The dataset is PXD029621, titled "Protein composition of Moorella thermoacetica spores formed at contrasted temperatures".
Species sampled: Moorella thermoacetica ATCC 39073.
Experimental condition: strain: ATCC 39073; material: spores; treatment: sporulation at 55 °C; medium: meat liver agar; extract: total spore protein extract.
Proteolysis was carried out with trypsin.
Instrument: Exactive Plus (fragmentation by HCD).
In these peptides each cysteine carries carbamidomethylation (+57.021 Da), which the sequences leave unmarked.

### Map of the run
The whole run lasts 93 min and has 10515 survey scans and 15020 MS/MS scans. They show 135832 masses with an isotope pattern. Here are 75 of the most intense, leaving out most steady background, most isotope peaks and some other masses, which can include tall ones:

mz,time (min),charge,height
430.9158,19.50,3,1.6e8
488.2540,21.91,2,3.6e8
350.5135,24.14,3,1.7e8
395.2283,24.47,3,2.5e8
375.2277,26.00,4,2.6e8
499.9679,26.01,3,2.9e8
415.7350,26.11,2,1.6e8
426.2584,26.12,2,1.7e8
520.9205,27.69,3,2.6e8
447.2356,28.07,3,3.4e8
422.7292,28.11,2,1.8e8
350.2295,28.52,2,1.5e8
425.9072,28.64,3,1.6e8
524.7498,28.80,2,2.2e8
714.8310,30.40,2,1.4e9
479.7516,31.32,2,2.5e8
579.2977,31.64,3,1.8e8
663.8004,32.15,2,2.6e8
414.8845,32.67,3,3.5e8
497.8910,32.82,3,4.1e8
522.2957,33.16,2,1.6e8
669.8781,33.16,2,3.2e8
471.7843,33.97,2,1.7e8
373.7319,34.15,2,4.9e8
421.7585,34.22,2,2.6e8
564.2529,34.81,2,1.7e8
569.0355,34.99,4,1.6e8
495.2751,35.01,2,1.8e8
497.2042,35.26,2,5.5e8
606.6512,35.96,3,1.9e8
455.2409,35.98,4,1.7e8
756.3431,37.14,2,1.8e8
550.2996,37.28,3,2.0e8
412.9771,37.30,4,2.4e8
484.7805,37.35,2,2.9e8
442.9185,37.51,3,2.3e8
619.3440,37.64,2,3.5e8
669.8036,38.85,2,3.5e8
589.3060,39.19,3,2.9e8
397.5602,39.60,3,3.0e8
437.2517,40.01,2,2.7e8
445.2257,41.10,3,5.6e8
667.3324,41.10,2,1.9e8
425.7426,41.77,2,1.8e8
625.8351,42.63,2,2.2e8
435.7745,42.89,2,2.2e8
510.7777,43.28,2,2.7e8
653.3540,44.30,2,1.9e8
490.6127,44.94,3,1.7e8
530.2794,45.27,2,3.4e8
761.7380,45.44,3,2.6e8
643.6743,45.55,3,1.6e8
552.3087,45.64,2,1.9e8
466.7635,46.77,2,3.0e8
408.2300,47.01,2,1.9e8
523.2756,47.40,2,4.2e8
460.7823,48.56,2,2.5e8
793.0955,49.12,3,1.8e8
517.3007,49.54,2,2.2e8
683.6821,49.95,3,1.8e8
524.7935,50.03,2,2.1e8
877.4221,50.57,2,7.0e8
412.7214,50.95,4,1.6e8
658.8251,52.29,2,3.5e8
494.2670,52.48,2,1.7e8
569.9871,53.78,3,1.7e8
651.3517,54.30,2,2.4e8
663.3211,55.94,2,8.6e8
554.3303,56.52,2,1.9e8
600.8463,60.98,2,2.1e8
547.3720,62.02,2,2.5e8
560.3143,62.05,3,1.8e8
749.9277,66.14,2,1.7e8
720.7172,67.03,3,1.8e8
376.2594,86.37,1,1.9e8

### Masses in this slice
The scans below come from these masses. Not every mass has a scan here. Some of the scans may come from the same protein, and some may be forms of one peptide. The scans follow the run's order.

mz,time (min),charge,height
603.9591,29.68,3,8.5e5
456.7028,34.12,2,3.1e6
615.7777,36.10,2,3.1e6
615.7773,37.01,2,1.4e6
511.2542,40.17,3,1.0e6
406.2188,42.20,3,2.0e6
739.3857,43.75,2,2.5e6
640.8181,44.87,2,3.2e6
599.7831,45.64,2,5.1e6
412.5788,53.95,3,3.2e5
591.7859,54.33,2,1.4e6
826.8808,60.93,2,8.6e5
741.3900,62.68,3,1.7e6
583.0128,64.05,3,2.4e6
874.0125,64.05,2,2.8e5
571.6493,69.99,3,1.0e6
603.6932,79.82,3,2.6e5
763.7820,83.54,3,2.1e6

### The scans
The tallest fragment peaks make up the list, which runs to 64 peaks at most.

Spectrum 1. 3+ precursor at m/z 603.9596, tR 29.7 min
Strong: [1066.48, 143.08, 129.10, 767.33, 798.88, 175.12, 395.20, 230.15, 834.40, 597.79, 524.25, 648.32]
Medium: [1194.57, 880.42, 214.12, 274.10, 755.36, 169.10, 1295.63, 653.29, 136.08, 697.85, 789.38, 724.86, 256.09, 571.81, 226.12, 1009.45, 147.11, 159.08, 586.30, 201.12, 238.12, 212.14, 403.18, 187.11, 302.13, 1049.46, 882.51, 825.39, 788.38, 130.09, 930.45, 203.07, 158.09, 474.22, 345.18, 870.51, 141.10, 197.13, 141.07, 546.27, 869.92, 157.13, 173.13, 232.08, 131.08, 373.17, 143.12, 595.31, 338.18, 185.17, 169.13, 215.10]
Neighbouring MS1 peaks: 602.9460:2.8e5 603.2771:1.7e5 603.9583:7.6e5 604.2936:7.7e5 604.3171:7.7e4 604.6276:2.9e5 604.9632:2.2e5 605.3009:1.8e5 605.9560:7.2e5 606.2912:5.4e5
Best candidate: AAASDVTKGEINEEGYR
P(correct): 99%
Runners-up: none
Source protein: PfkB (Moth_0419, Q2RLD9)
Peaks accounted for: y9 at 1066.48; b2 at 143.08; y6 at 767.33; y14²⁺ at 798.88; y1 at 175.12; y3 at 395.20; TK internal at 230.15; y15²⁺ at 834.40; y10²⁺ at 597.79; y4 at 524.25; y11²⁺ at 648.32; y10 at 1194.57; y7 at 880.42; b3 at 214.12; ASD internal at 274.10; y13²⁺ at 755.36; y11 at 1295.63; y5 at 653.29; imm Y at 136.08; y12²⁺ at 697.85; ASD-H2O internal at 256.09; y8 at 1009.45; AS internal at 159.08; VT internal at 201.12; TK-H2O internal at 212.14; SDVT internal at 403.18; DV-CO internal at 187.11; SDV internal at 302.13; y9-NH3 at 1049.46; y15-H2O²⁺ at 825.39; b10 at 930.45; SD internal at 203.07; y1-NH3 at 158.09; AS-H2O internal at 141.07; y16²⁺ at 869.92; VT-CO internal at 173.13; AS-CO internal at 131.08; ASDV internal at 373.17; y2 at 338.18; DV internal at 215.10

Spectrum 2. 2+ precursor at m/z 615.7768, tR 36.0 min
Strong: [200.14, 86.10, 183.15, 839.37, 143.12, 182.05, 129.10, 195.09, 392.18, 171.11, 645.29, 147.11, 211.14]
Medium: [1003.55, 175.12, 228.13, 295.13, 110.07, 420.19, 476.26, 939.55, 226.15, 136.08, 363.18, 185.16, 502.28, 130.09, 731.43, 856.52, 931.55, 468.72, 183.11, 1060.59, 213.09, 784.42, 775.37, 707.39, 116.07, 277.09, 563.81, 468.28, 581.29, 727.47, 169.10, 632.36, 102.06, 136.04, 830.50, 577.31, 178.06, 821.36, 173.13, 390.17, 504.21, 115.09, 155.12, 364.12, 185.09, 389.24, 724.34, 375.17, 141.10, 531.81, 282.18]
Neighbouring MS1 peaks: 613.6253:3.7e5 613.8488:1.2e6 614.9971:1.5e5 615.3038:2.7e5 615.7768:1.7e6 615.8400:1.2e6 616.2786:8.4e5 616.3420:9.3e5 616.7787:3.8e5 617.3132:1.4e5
Best candidate: GHPALTM(ox)DPIM(diox)
P(correct): 90%
Runners-up: none
Source protein: Carbon monoxide dehydrogenase/acetyl-CoA synthase subunit alpha (P27988)
Peaks accounted for: imm L/I at 86.10; b8 at 839.37; y1 at 182.05; b2 at 195.09; y3 at 392.18; PALTM(ox)D internal at 645.29; y2 at 295.13; imm H at 110.07; b8²⁺ at 420.19; b5 at 476.26; b4 at 363.18; b9²⁺ at 468.72; b8-CH4SO at 775.37; b6 at 577.31; b8-H2O at 821.36; TM(ox)D internal at 364.12; b7 at 724.34; PAL internal at 282.18

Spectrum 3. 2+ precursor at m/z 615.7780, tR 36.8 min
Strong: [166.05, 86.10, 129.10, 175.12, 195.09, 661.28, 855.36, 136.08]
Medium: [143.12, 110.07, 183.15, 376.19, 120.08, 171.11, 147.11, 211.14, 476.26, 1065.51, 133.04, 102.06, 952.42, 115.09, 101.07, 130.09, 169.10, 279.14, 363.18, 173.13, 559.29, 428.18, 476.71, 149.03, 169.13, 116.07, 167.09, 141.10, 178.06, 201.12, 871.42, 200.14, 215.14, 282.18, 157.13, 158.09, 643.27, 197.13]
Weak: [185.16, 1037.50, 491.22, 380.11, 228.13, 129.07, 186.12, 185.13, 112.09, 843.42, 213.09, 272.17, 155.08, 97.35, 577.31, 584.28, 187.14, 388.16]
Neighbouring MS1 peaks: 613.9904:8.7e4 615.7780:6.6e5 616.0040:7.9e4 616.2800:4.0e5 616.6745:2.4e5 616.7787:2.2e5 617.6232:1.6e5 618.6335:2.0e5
Same precursor as scan 2. A modification may sit on another residue here, which would move the fragments between the two sites. The peaks in common include scan 2's b2, b4, b5 and b6.
Best candidate: GHPALTM(diox)DPIM(ox)
P(correct): 90%
Runners-up: none
Source protein: Carbon monoxide dehydrogenase/acetyl-CoA synthase subunit alpha (P27988)
Peaks accounted for: y1 at 166.05; imm L/I at 86.10; b2 at 195.09; PALTM(diox)D internal at 661.28; b8 at 855.36; imm H at 110.07; PI-CO internal at 183.15; y3 at 376.19; PI internal at 211.14; b5 at 476.26; b10 at 1065.51; y1-CH4SO at 102.06; b9 at 952.42; PA internal at 169.10; y2 at 279.14; b4 at 363.18; b6-H2O at 559.29; b8²⁺ at 428.18; b9²⁺ at 476.71; a2 at 167.09; PA-CO internal at 141.10; y2-CH4SO at 215.14; PAL internal at 282.18; AL-CO internal at 157.13; y4 at 491.22; TM(diox)D internal at 380.11; AL internal at 185.13; DP internal at 213.09; b6 at 577.31

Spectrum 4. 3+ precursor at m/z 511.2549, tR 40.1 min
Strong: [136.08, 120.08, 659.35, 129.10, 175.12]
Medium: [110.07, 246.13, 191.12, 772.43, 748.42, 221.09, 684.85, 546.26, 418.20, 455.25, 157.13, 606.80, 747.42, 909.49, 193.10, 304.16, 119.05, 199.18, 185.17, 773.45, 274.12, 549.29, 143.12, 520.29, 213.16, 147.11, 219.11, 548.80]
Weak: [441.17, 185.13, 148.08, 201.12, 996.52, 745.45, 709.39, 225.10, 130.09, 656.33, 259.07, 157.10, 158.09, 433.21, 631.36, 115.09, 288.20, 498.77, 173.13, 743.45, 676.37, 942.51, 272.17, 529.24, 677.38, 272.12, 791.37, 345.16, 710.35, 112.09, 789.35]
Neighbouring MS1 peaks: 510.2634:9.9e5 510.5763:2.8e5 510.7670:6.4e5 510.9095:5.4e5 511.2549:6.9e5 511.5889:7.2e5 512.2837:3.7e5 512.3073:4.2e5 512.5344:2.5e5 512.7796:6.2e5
Best candidate: YGVDTSHILQGGER
P(correct): 99%
Runners-up: none
Source protein: PfkB (Moth_0419, Q2RLD9)
Peaks accounted for: imm Y at 136.08; y6 at 659.35; GV-CO internal at 129.10; y1 at 175.12; imm H at 110.07; y7 at 772.43; b2 at 221.09; y13²⁺ at 684.85; y5 at 546.26; y4 at 418.20; y8²⁺ at 455.25; y11²⁺ at 606.80; y8 at 909.49; a2 at 193.10; y2 at 304.16; y10²⁺ at 549.29; DTSH internal at 441.17; y9 at 996.52; y12²⁺ at 656.33; GV internal at 157.10; y1-NH3 at 158.09; y9²⁺ at 498.77; y5-NH3 at 529.24; GVD internal at 272.12; imm R-NH3 at 112.09

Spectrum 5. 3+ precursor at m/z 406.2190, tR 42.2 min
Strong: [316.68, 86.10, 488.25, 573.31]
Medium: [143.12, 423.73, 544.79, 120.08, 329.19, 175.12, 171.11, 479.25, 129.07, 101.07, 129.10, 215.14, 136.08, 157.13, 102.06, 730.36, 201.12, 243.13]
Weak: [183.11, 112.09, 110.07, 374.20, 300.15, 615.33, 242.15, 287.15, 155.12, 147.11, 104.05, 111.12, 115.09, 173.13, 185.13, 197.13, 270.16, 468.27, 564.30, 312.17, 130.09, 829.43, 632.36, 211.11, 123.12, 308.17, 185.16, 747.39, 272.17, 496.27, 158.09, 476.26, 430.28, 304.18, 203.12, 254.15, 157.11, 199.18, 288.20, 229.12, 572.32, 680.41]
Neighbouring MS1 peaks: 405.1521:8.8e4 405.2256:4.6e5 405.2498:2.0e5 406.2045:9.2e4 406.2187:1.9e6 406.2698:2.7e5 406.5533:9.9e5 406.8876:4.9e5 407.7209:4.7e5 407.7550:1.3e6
Best candidate: AGLEVDFRPGR
P(correct): 99%
Runners-up: none
Source protein: Histidinol-phosphatase (Moth_0817, Q2RKA5)
Peaks accounted for: y5²⁺ at 316.68; imm L/I at 86.10; y8²⁺ at 488.25; y10²⁺ at 573.31; GL-CO internal at 143.12; y7²⁺ at 423.73; y9²⁺ at 544.79; imm F at 120.08; y3 at 329.19; y1 at 175.12; GL internal at 171.11; y8-H2O²⁺ at 479.25; b2 at 129.07; a2 at 101.07; LE-CO internal at 215.14; imm E at 102.06; y6-NH3 at 730.36; EV-CO internal at 201.12; LE internal at 243.13; imm R-NH3 at 112.09; y6²⁺ at 374.20; GLE internal at 300.15; y5-NH3 at 615.33; b3 at 242.15; y4-NH3 at 468.27; y10-H2O²⁺ at 564.30; y3-NH3 at 312.17; y7-NH3 at 829.43; y5 at 632.36; EV-H2O internal at 211.11; y5-NH3²⁺ at 308.17; y6 at 747.39; y1-NH3 at 158.09; FR internal at 304.18; y1-H2O at 157.11; EV internal at 229.12

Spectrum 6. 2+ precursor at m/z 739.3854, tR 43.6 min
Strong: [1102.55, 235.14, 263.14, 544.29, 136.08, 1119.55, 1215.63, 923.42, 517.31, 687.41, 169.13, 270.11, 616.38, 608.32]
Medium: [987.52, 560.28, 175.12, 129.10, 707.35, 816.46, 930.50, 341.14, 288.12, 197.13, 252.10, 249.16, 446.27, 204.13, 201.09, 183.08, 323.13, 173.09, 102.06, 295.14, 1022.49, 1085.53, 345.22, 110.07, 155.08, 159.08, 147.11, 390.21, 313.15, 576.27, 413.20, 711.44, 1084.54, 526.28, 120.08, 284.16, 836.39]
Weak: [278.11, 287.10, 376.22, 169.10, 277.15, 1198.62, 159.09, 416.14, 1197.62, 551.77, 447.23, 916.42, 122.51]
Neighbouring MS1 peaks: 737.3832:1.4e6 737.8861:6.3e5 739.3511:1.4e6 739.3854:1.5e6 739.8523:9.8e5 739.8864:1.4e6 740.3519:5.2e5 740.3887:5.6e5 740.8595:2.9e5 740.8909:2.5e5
Best candidate: unknown

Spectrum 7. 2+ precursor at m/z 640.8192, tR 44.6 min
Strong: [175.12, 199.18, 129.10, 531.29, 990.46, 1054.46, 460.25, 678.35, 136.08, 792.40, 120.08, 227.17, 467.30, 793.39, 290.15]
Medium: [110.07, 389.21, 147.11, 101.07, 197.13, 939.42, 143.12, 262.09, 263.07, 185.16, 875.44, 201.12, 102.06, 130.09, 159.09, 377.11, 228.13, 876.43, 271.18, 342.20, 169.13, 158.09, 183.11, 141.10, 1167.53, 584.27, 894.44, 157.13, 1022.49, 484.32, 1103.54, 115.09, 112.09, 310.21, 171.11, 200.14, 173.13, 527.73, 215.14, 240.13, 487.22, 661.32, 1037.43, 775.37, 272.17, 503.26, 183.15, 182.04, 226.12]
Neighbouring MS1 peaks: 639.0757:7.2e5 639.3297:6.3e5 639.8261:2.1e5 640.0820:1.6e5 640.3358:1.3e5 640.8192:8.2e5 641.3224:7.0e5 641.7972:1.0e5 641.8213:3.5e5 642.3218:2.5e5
Best candidate: ILDEWGPDHAK
P(correct): 55%
Runners-up: none
Source protein: Ribonuclease 3 (rnc, A0A1J5NH55, Neomoorella thermoacetica), if the peptide is right
Peaks accounted for: a2 at 199.18; y1-H2O at 129.10; y9 at 1054.46; b2 at 227.17; b7-H2O at 793.39; imm H at 110.07; y1 at 147.11; y8 at 939.42; y2-NH3 at 201.12; imm E at 102.06; y1-NH3 at 130.09; imm W at 159.09; b3 at 342.20; y10 at 1167.53; y10²⁺ at 584.27; y2-H2O at 200.14; y9²⁺ at 527.73; y9-NH3 at 1037.43

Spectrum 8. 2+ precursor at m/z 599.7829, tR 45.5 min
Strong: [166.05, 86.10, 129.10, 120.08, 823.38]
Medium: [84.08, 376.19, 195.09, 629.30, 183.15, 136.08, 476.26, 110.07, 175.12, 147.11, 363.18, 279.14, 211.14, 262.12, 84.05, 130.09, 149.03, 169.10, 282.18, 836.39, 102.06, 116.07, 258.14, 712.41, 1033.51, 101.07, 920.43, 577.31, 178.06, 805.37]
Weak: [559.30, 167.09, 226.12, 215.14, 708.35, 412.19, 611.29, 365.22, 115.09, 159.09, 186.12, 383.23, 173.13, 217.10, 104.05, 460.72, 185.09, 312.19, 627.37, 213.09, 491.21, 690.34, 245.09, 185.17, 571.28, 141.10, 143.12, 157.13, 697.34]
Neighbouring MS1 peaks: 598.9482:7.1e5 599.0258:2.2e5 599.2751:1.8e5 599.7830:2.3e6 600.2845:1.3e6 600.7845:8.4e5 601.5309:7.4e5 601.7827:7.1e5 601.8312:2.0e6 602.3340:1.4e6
Compared with scan 2, this peptide measures about 31.99 Da lighter. Recurring here: that scan's b2, b4, b5 and b6.
Best candidate: GHPALTMDPIM(ox)
P(correct): 99%
Runners-up: none
Source protein: Carbon monoxide dehydrogenase/acetyl-CoA synthase subunit alpha (P27988)
Peaks accounted for: y1 at 166.05; imm L/I at 86.10; b8 at 823.38; y3 at 376.19; b2 at 195.09; PALTMD internal at 629.30; PI-CO internal at 183.15; b5 at 476.26; imm H at 110.07; b4 at 363.18; y2 at 279.14; PI internal at 211.14; PA internal at 169.10; PAL internal at 282.18; y7 at 836.39; y1-CH4SO at 102.06; b10 at 1033.51; b9 at 920.43; b6 at 577.31; b8-H2O at 805.37; b6-H2O at 559.30; a2 at 167.09; y2-CH4SO at 215.14; b7 at 708.35; b8²⁺ at 412.19; PALT internal at 383.23; imm M at 104.05; b9²⁺ at 460.72; DP-CO internal at 185.09; y3-CH4SO at 312.19; DP internal at 213.09; y4 at 491.21; b7-H2O at 690.34; y10²⁺ at 571.28; PA-CO internal at 141.10

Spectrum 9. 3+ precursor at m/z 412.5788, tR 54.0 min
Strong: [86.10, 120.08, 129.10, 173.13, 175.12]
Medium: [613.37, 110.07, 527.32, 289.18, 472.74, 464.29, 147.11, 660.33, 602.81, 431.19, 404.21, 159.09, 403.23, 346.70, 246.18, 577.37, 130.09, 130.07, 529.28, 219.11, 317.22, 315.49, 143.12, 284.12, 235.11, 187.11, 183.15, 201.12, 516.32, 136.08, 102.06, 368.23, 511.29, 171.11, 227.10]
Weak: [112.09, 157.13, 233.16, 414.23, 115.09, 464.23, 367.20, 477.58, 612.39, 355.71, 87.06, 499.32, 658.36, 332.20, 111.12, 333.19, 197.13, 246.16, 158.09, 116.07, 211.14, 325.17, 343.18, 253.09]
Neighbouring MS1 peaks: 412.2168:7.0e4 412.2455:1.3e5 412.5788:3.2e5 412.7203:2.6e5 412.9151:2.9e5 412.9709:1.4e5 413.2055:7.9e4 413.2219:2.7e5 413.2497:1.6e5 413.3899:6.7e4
Best candidate: KVPEGFIFAVK via the M+1 peak
P(correct): 95%
Runners-up: none
Source protein: DUF72 domain-containing protein (Moth_0268, Q2RLT6)
Peaks accounted for: imm L/I at 86.10; imm F at 120.08; y1-H2O at 129.10; y4 at 464.29; y1 at 147.11; PEGF internal at 431.19; y2 at 246.18; y5 at 577.37; y1-NH3 at 130.09; y3 at 317.22; PEG internal at 284.12; imm E at 102.06; b5 at 511.29; b6 at 658.36; IFA internal at 332.20; b2-NH3 at 211.14

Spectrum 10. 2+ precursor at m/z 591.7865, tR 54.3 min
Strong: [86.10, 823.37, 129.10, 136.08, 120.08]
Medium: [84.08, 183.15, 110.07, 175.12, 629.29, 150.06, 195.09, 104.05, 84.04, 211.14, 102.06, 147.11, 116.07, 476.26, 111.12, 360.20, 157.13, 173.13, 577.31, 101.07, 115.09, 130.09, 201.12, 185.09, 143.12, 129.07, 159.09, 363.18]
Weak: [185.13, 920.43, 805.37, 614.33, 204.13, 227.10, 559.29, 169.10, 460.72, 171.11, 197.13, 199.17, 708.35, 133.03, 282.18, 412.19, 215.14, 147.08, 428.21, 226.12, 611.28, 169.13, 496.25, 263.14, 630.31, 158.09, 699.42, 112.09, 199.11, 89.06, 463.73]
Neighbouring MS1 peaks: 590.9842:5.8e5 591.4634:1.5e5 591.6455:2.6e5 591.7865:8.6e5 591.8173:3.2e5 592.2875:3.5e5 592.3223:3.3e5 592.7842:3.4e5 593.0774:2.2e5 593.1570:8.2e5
Compared with scan 8, this peptide measures about 15.99 Da lighter. The peaks in common include scan 8's b4, b5, b6, b7, b8, b8²⁺, b9 and b9²⁺. Shifted by that mass: that scan's y1 to 150.06, y2 to 263.14, y3 to 360.20.
Best candidate: GHPALTMDPIM
P(correct): 99%
Runners-up: none
Source protein: Carbon monoxide dehydrogenase/acetyl-CoA synthase subunit alpha (P27988)
Peaks accounted for: imm L/I at 86.10; b8 at 823.37; PI-CO internal at 183.15; imm H at 110.07; PALTMD internal at 629.29; y1 at 150.06; b2 at 195.09; imm M at 104.05; PI internal at 211.14; b5 at 476.26; y3 at 360.20; AL-CO internal at 157.13; b6 at 577.31; b4 at 363.18; AL internal at 185.13; b9 at 920.43; b8-H2O at 805.37; b6-H2O at 559.29; PA internal at 169.10; b9²⁺ at 460.72; LT-H2O internal at 197.13; b7 at 708.35; PAL internal at 282.18; b8²⁺ at 412.19; LT internal at 215.14; y2 at 263.14

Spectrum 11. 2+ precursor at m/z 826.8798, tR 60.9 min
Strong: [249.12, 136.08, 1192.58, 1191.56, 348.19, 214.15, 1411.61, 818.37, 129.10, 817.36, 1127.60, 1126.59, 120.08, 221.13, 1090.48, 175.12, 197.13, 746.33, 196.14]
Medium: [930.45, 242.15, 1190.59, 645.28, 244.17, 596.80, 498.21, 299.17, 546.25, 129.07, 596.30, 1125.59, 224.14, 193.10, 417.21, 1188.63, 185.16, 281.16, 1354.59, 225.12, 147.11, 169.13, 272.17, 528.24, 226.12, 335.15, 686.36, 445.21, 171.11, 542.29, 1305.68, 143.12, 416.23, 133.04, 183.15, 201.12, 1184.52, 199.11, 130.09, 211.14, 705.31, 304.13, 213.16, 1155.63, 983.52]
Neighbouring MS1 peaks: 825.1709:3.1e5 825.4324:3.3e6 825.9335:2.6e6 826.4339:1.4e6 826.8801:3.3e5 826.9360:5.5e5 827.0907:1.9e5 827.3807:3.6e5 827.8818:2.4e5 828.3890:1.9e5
Best candidate: QIGYTCLATFYCR
P(correct): 99%
Runners-up: none
Source protein: Histidinol-phosphatase (Moth_0817, Q2RKA5)
Peaks accounted for: TF internal at 249.12; imm Y at 136.08; a2 at 214.15; y11 at 1411.61; prec-NH3²⁺ at 818.37; y6 at 817.36; imm F at 120.08; TF-CO internal at 221.13; y8 at 1090.48; y1 at 175.12; y5 at 746.33; y7 at 930.45; b2 at 242.15; y4 at 645.28; y3 at 498.21; b3 at 299.17; b5-NH3 at 546.25; b2-H2O at 224.14; b3-H2O at 281.16; y10 at 1354.59; b2-NH3 at 225.12; y2 at 335.15; b4-NH3 at 445.21; IG internal at 171.11; IG-CO internal at 143.12; imm C(cam) at 133.04; b6-H2O at 705.31

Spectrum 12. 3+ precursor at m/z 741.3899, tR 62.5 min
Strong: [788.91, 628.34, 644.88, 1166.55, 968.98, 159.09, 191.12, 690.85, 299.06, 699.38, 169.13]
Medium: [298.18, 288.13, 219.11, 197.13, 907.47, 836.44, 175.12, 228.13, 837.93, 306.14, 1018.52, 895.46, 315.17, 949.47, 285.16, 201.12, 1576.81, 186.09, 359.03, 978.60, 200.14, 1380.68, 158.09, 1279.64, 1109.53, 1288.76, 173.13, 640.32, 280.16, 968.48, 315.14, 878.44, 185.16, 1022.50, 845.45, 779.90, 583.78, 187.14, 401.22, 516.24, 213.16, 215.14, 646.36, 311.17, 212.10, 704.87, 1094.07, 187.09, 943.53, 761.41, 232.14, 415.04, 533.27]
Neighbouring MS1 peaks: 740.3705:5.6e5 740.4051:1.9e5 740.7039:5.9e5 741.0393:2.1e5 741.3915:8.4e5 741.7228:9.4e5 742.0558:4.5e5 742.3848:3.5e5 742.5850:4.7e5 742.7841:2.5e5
Best candidate: AFSLNIPVTIGSDAHAPGEVAR
P(correct): 99%
Runners-up: none
Source protein: Histidinol-phosphatase (Moth_0817, Q2RKA5)
Peaks accounted for: y16²⁺ at 788.91; y6 at 628.34; y12 at 1166.55; a2 at 191.12; y14²⁺ at 690.85; y7 at 699.38; PV-CO internal at 169.13; PVT internal at 298.18; b3-H2O at 288.13; b2 at 219.11; PV internal at 197.13; y9 at 907.47; y8 at 836.44; y1 at 175.12; LN internal at 228.13; b17-NH3²⁺ at 837.93; b3 at 306.14; SLN internal at 315.17; SL internal at 201.12; y16 at 1576.81; LN-CO internal at 200.14; y14 at 1380.68; y1-NH3 at 158.09; y13 at 1279.64; y11 at 1109.53; SL-CO internal at 173.13; y13²⁺ at 640.32; PVT-H2O internal at 280.16; y10 at 1022.50; y17²⁺ at 845.45; y16-H2O²⁺ at 779.90; y12²⁺ at 583.78; TI-CO internal at 187.14; b4-H2O at 401.22; b5-NH3 at 516.24; TI internal at 215.14; b6 at 646.36; b9 at 943.53; b5 at 533.27

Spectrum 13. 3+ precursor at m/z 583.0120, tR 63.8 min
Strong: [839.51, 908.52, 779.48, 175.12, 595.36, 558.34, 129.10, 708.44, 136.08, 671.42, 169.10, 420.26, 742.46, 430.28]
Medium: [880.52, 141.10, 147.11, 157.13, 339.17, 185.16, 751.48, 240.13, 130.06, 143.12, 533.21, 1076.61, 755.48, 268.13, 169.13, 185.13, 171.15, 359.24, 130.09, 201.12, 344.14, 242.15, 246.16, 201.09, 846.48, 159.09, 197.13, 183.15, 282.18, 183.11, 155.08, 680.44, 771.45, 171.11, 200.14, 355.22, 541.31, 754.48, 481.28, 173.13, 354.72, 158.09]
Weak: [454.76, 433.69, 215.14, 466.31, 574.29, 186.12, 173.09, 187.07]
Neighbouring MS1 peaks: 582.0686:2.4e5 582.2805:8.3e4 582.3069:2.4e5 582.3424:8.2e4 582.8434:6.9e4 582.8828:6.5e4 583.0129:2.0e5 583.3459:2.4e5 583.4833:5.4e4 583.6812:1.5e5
Best candidate: RPVLELAEPALQAIAR
P(correct): 99%
Runners-up: none
Source protein: Histidinol-phosphatase (Moth_0817, Q2RKA5)
Peaks accounted for: y8 at 839.51; b8 at 908.52; b7 at 779.48; y1 at 175.12; b5 at 595.36; y5 at 558.34; b6 at 708.44; y6 at 671.42; PA internal at 169.10; y8²⁺ at 420.26; y7 at 742.46; y4 at 430.28; a8 at 880.52; PA-CO internal at 141.10; LA-CO internal at 157.13; a7 at 751.48; b10 at 1076.61; PV-CO internal at 169.13; LA internal at 185.13; y3 at 359.24; LQ internal at 242.15; y2 at 246.16; AE internal at 201.09; PV internal at 197.13; PAL internal at 282.18; a6 at 680.44; y5-NH3 at 541.31; PALQA internal at 481.28; b6²⁺ at 354.72; y1-NH3 at 158.09; b8²⁺ at 454.76; b4 at 466.31; AE-CO internal at 173.09

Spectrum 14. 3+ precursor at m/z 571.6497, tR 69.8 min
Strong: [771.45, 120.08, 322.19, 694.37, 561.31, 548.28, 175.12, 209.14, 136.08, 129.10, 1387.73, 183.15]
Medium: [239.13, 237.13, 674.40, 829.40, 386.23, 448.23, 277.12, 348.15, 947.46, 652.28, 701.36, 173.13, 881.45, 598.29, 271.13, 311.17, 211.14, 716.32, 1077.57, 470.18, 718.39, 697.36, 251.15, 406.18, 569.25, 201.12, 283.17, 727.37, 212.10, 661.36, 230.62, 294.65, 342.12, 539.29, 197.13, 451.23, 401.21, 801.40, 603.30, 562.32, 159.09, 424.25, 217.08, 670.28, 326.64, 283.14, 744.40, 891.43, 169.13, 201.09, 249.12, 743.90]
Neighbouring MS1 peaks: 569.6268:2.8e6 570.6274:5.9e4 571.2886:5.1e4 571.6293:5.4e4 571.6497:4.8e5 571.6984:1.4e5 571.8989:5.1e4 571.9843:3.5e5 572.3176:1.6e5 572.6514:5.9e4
Best candidate: no reliable match

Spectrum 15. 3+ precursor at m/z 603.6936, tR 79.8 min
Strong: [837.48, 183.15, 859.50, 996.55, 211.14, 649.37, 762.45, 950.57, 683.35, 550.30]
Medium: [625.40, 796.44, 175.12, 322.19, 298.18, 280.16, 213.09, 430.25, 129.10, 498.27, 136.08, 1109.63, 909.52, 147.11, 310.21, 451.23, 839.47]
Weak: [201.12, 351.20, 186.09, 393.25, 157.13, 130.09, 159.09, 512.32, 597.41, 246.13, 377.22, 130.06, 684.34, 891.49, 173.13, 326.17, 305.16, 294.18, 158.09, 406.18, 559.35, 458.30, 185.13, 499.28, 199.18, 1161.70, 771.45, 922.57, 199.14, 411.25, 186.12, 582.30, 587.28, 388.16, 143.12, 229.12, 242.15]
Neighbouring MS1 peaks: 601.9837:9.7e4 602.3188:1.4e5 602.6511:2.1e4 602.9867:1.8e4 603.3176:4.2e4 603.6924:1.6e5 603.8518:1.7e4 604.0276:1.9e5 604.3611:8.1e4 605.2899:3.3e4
Best candidate: LRELLPDLPLVVEFR
P(correct): 99%
Runners-up: none
Source protein: DUF72 domain-containing protein (Moth_0268, Q2RLT6)
Peaks accounted for: b7 at 837.48; LP-CO internal at 183.15; y7 at 859.50; LP internal at 211.14; y5 at 649.37; y6 at 762.45; b8 at 950.57; y4 at 550.30; b5 at 625.40; y1 at 175.12; y2 at 322.19; PD internal at 213.09; y7²⁺ at 430.25; PLV internal at 310.21; y3 at 451.23; DL-CO internal at 201.12; b4 at 512.32; a5 at 597.41; LPD internal at 326.17; y2-NH3 at 305.16; y1-NH3 at 158.09; a8 at 922.57; VV internal at 199.14; DL internal at 229.12

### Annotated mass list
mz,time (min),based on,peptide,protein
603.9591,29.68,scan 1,AAASDVTKGEINEEGYR,PfkB (Q2RLD9)
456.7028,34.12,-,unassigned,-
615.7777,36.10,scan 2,GHPALTM(ox)DPIM(diox),Carbon monoxide dehydrogenase/acetyl-CoA synthase subunit alpha (P27988)
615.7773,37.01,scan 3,GHPALTM(diox)DPIM(ox),Carbon monoxide dehydrogenase/acetyl-CoA synthase subunit alpha (P27988)
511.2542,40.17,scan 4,YGVDTSHILQGGER,PfkB (Q2RLD9)
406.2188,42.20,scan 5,AGLEVDFRPGR,Histidinol-phosphatase (Q2RKA5)
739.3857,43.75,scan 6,unassigned,-
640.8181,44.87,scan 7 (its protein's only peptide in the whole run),ILDEWGPDHAK (uncertain),"rnc, if the peptide is right (rests on one peptide)"
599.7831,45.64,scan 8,GHPALTMDPIM(ox),Carbon monoxide dehydrogenase/acetyl-CoA synthase subunit alpha (P27988)
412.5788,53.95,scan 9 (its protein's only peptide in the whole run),KVPEGFIFAVK via the M+1 peak,DUF72 domain-containing protein (Q2RLT6) (rests on one peptide)
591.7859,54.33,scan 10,GHPALTMDPIM,Carbon monoxide dehydrogenase/acetyl-CoA synthase subunit alpha (P27988)
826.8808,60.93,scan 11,QIGYTCLATFYCR,Histidinol-phosphatase (Q2RKA5)
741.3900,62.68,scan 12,AFSLNIPVTIGSDAHAPGEVAR,Histidinol-phosphatase (Q2RKA5)
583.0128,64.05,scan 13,RPVLELAEPALQAIAR,Histidinol-phosphatase (Q2RKA5)
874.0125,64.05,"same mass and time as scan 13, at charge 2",RPVLELAEPALQAIAR,Histidinol-phosphatase (Q2RKA5)
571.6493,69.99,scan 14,unassigned,-
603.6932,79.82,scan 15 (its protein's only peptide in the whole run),LRELLPDLPLVVEFR,DUF72 domain-containing protein (Q2RLT6) (rests on one peptide)
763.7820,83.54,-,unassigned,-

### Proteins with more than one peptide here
- Scans 1 and 4: 2 peptides of PfkB (Moth_0419, Q2RLD9). These scans cover residues 72-85 and 207-223 of its 340 residues.
- Scans 5, 11, 12 and 13: 4 peptides of Histidinol-phosphatase (Moth_0817, Q2RKA5). These scans cover residues 67-77, 155-170, 199-220 and 231-243 of its 251 residues.
- Scans 9 and 15: 2 peptides of DUF72 domain-containing protein (Moth_0268, Q2RLT6). These scans cover residues 86-96 and 153-167 of its 286 residues.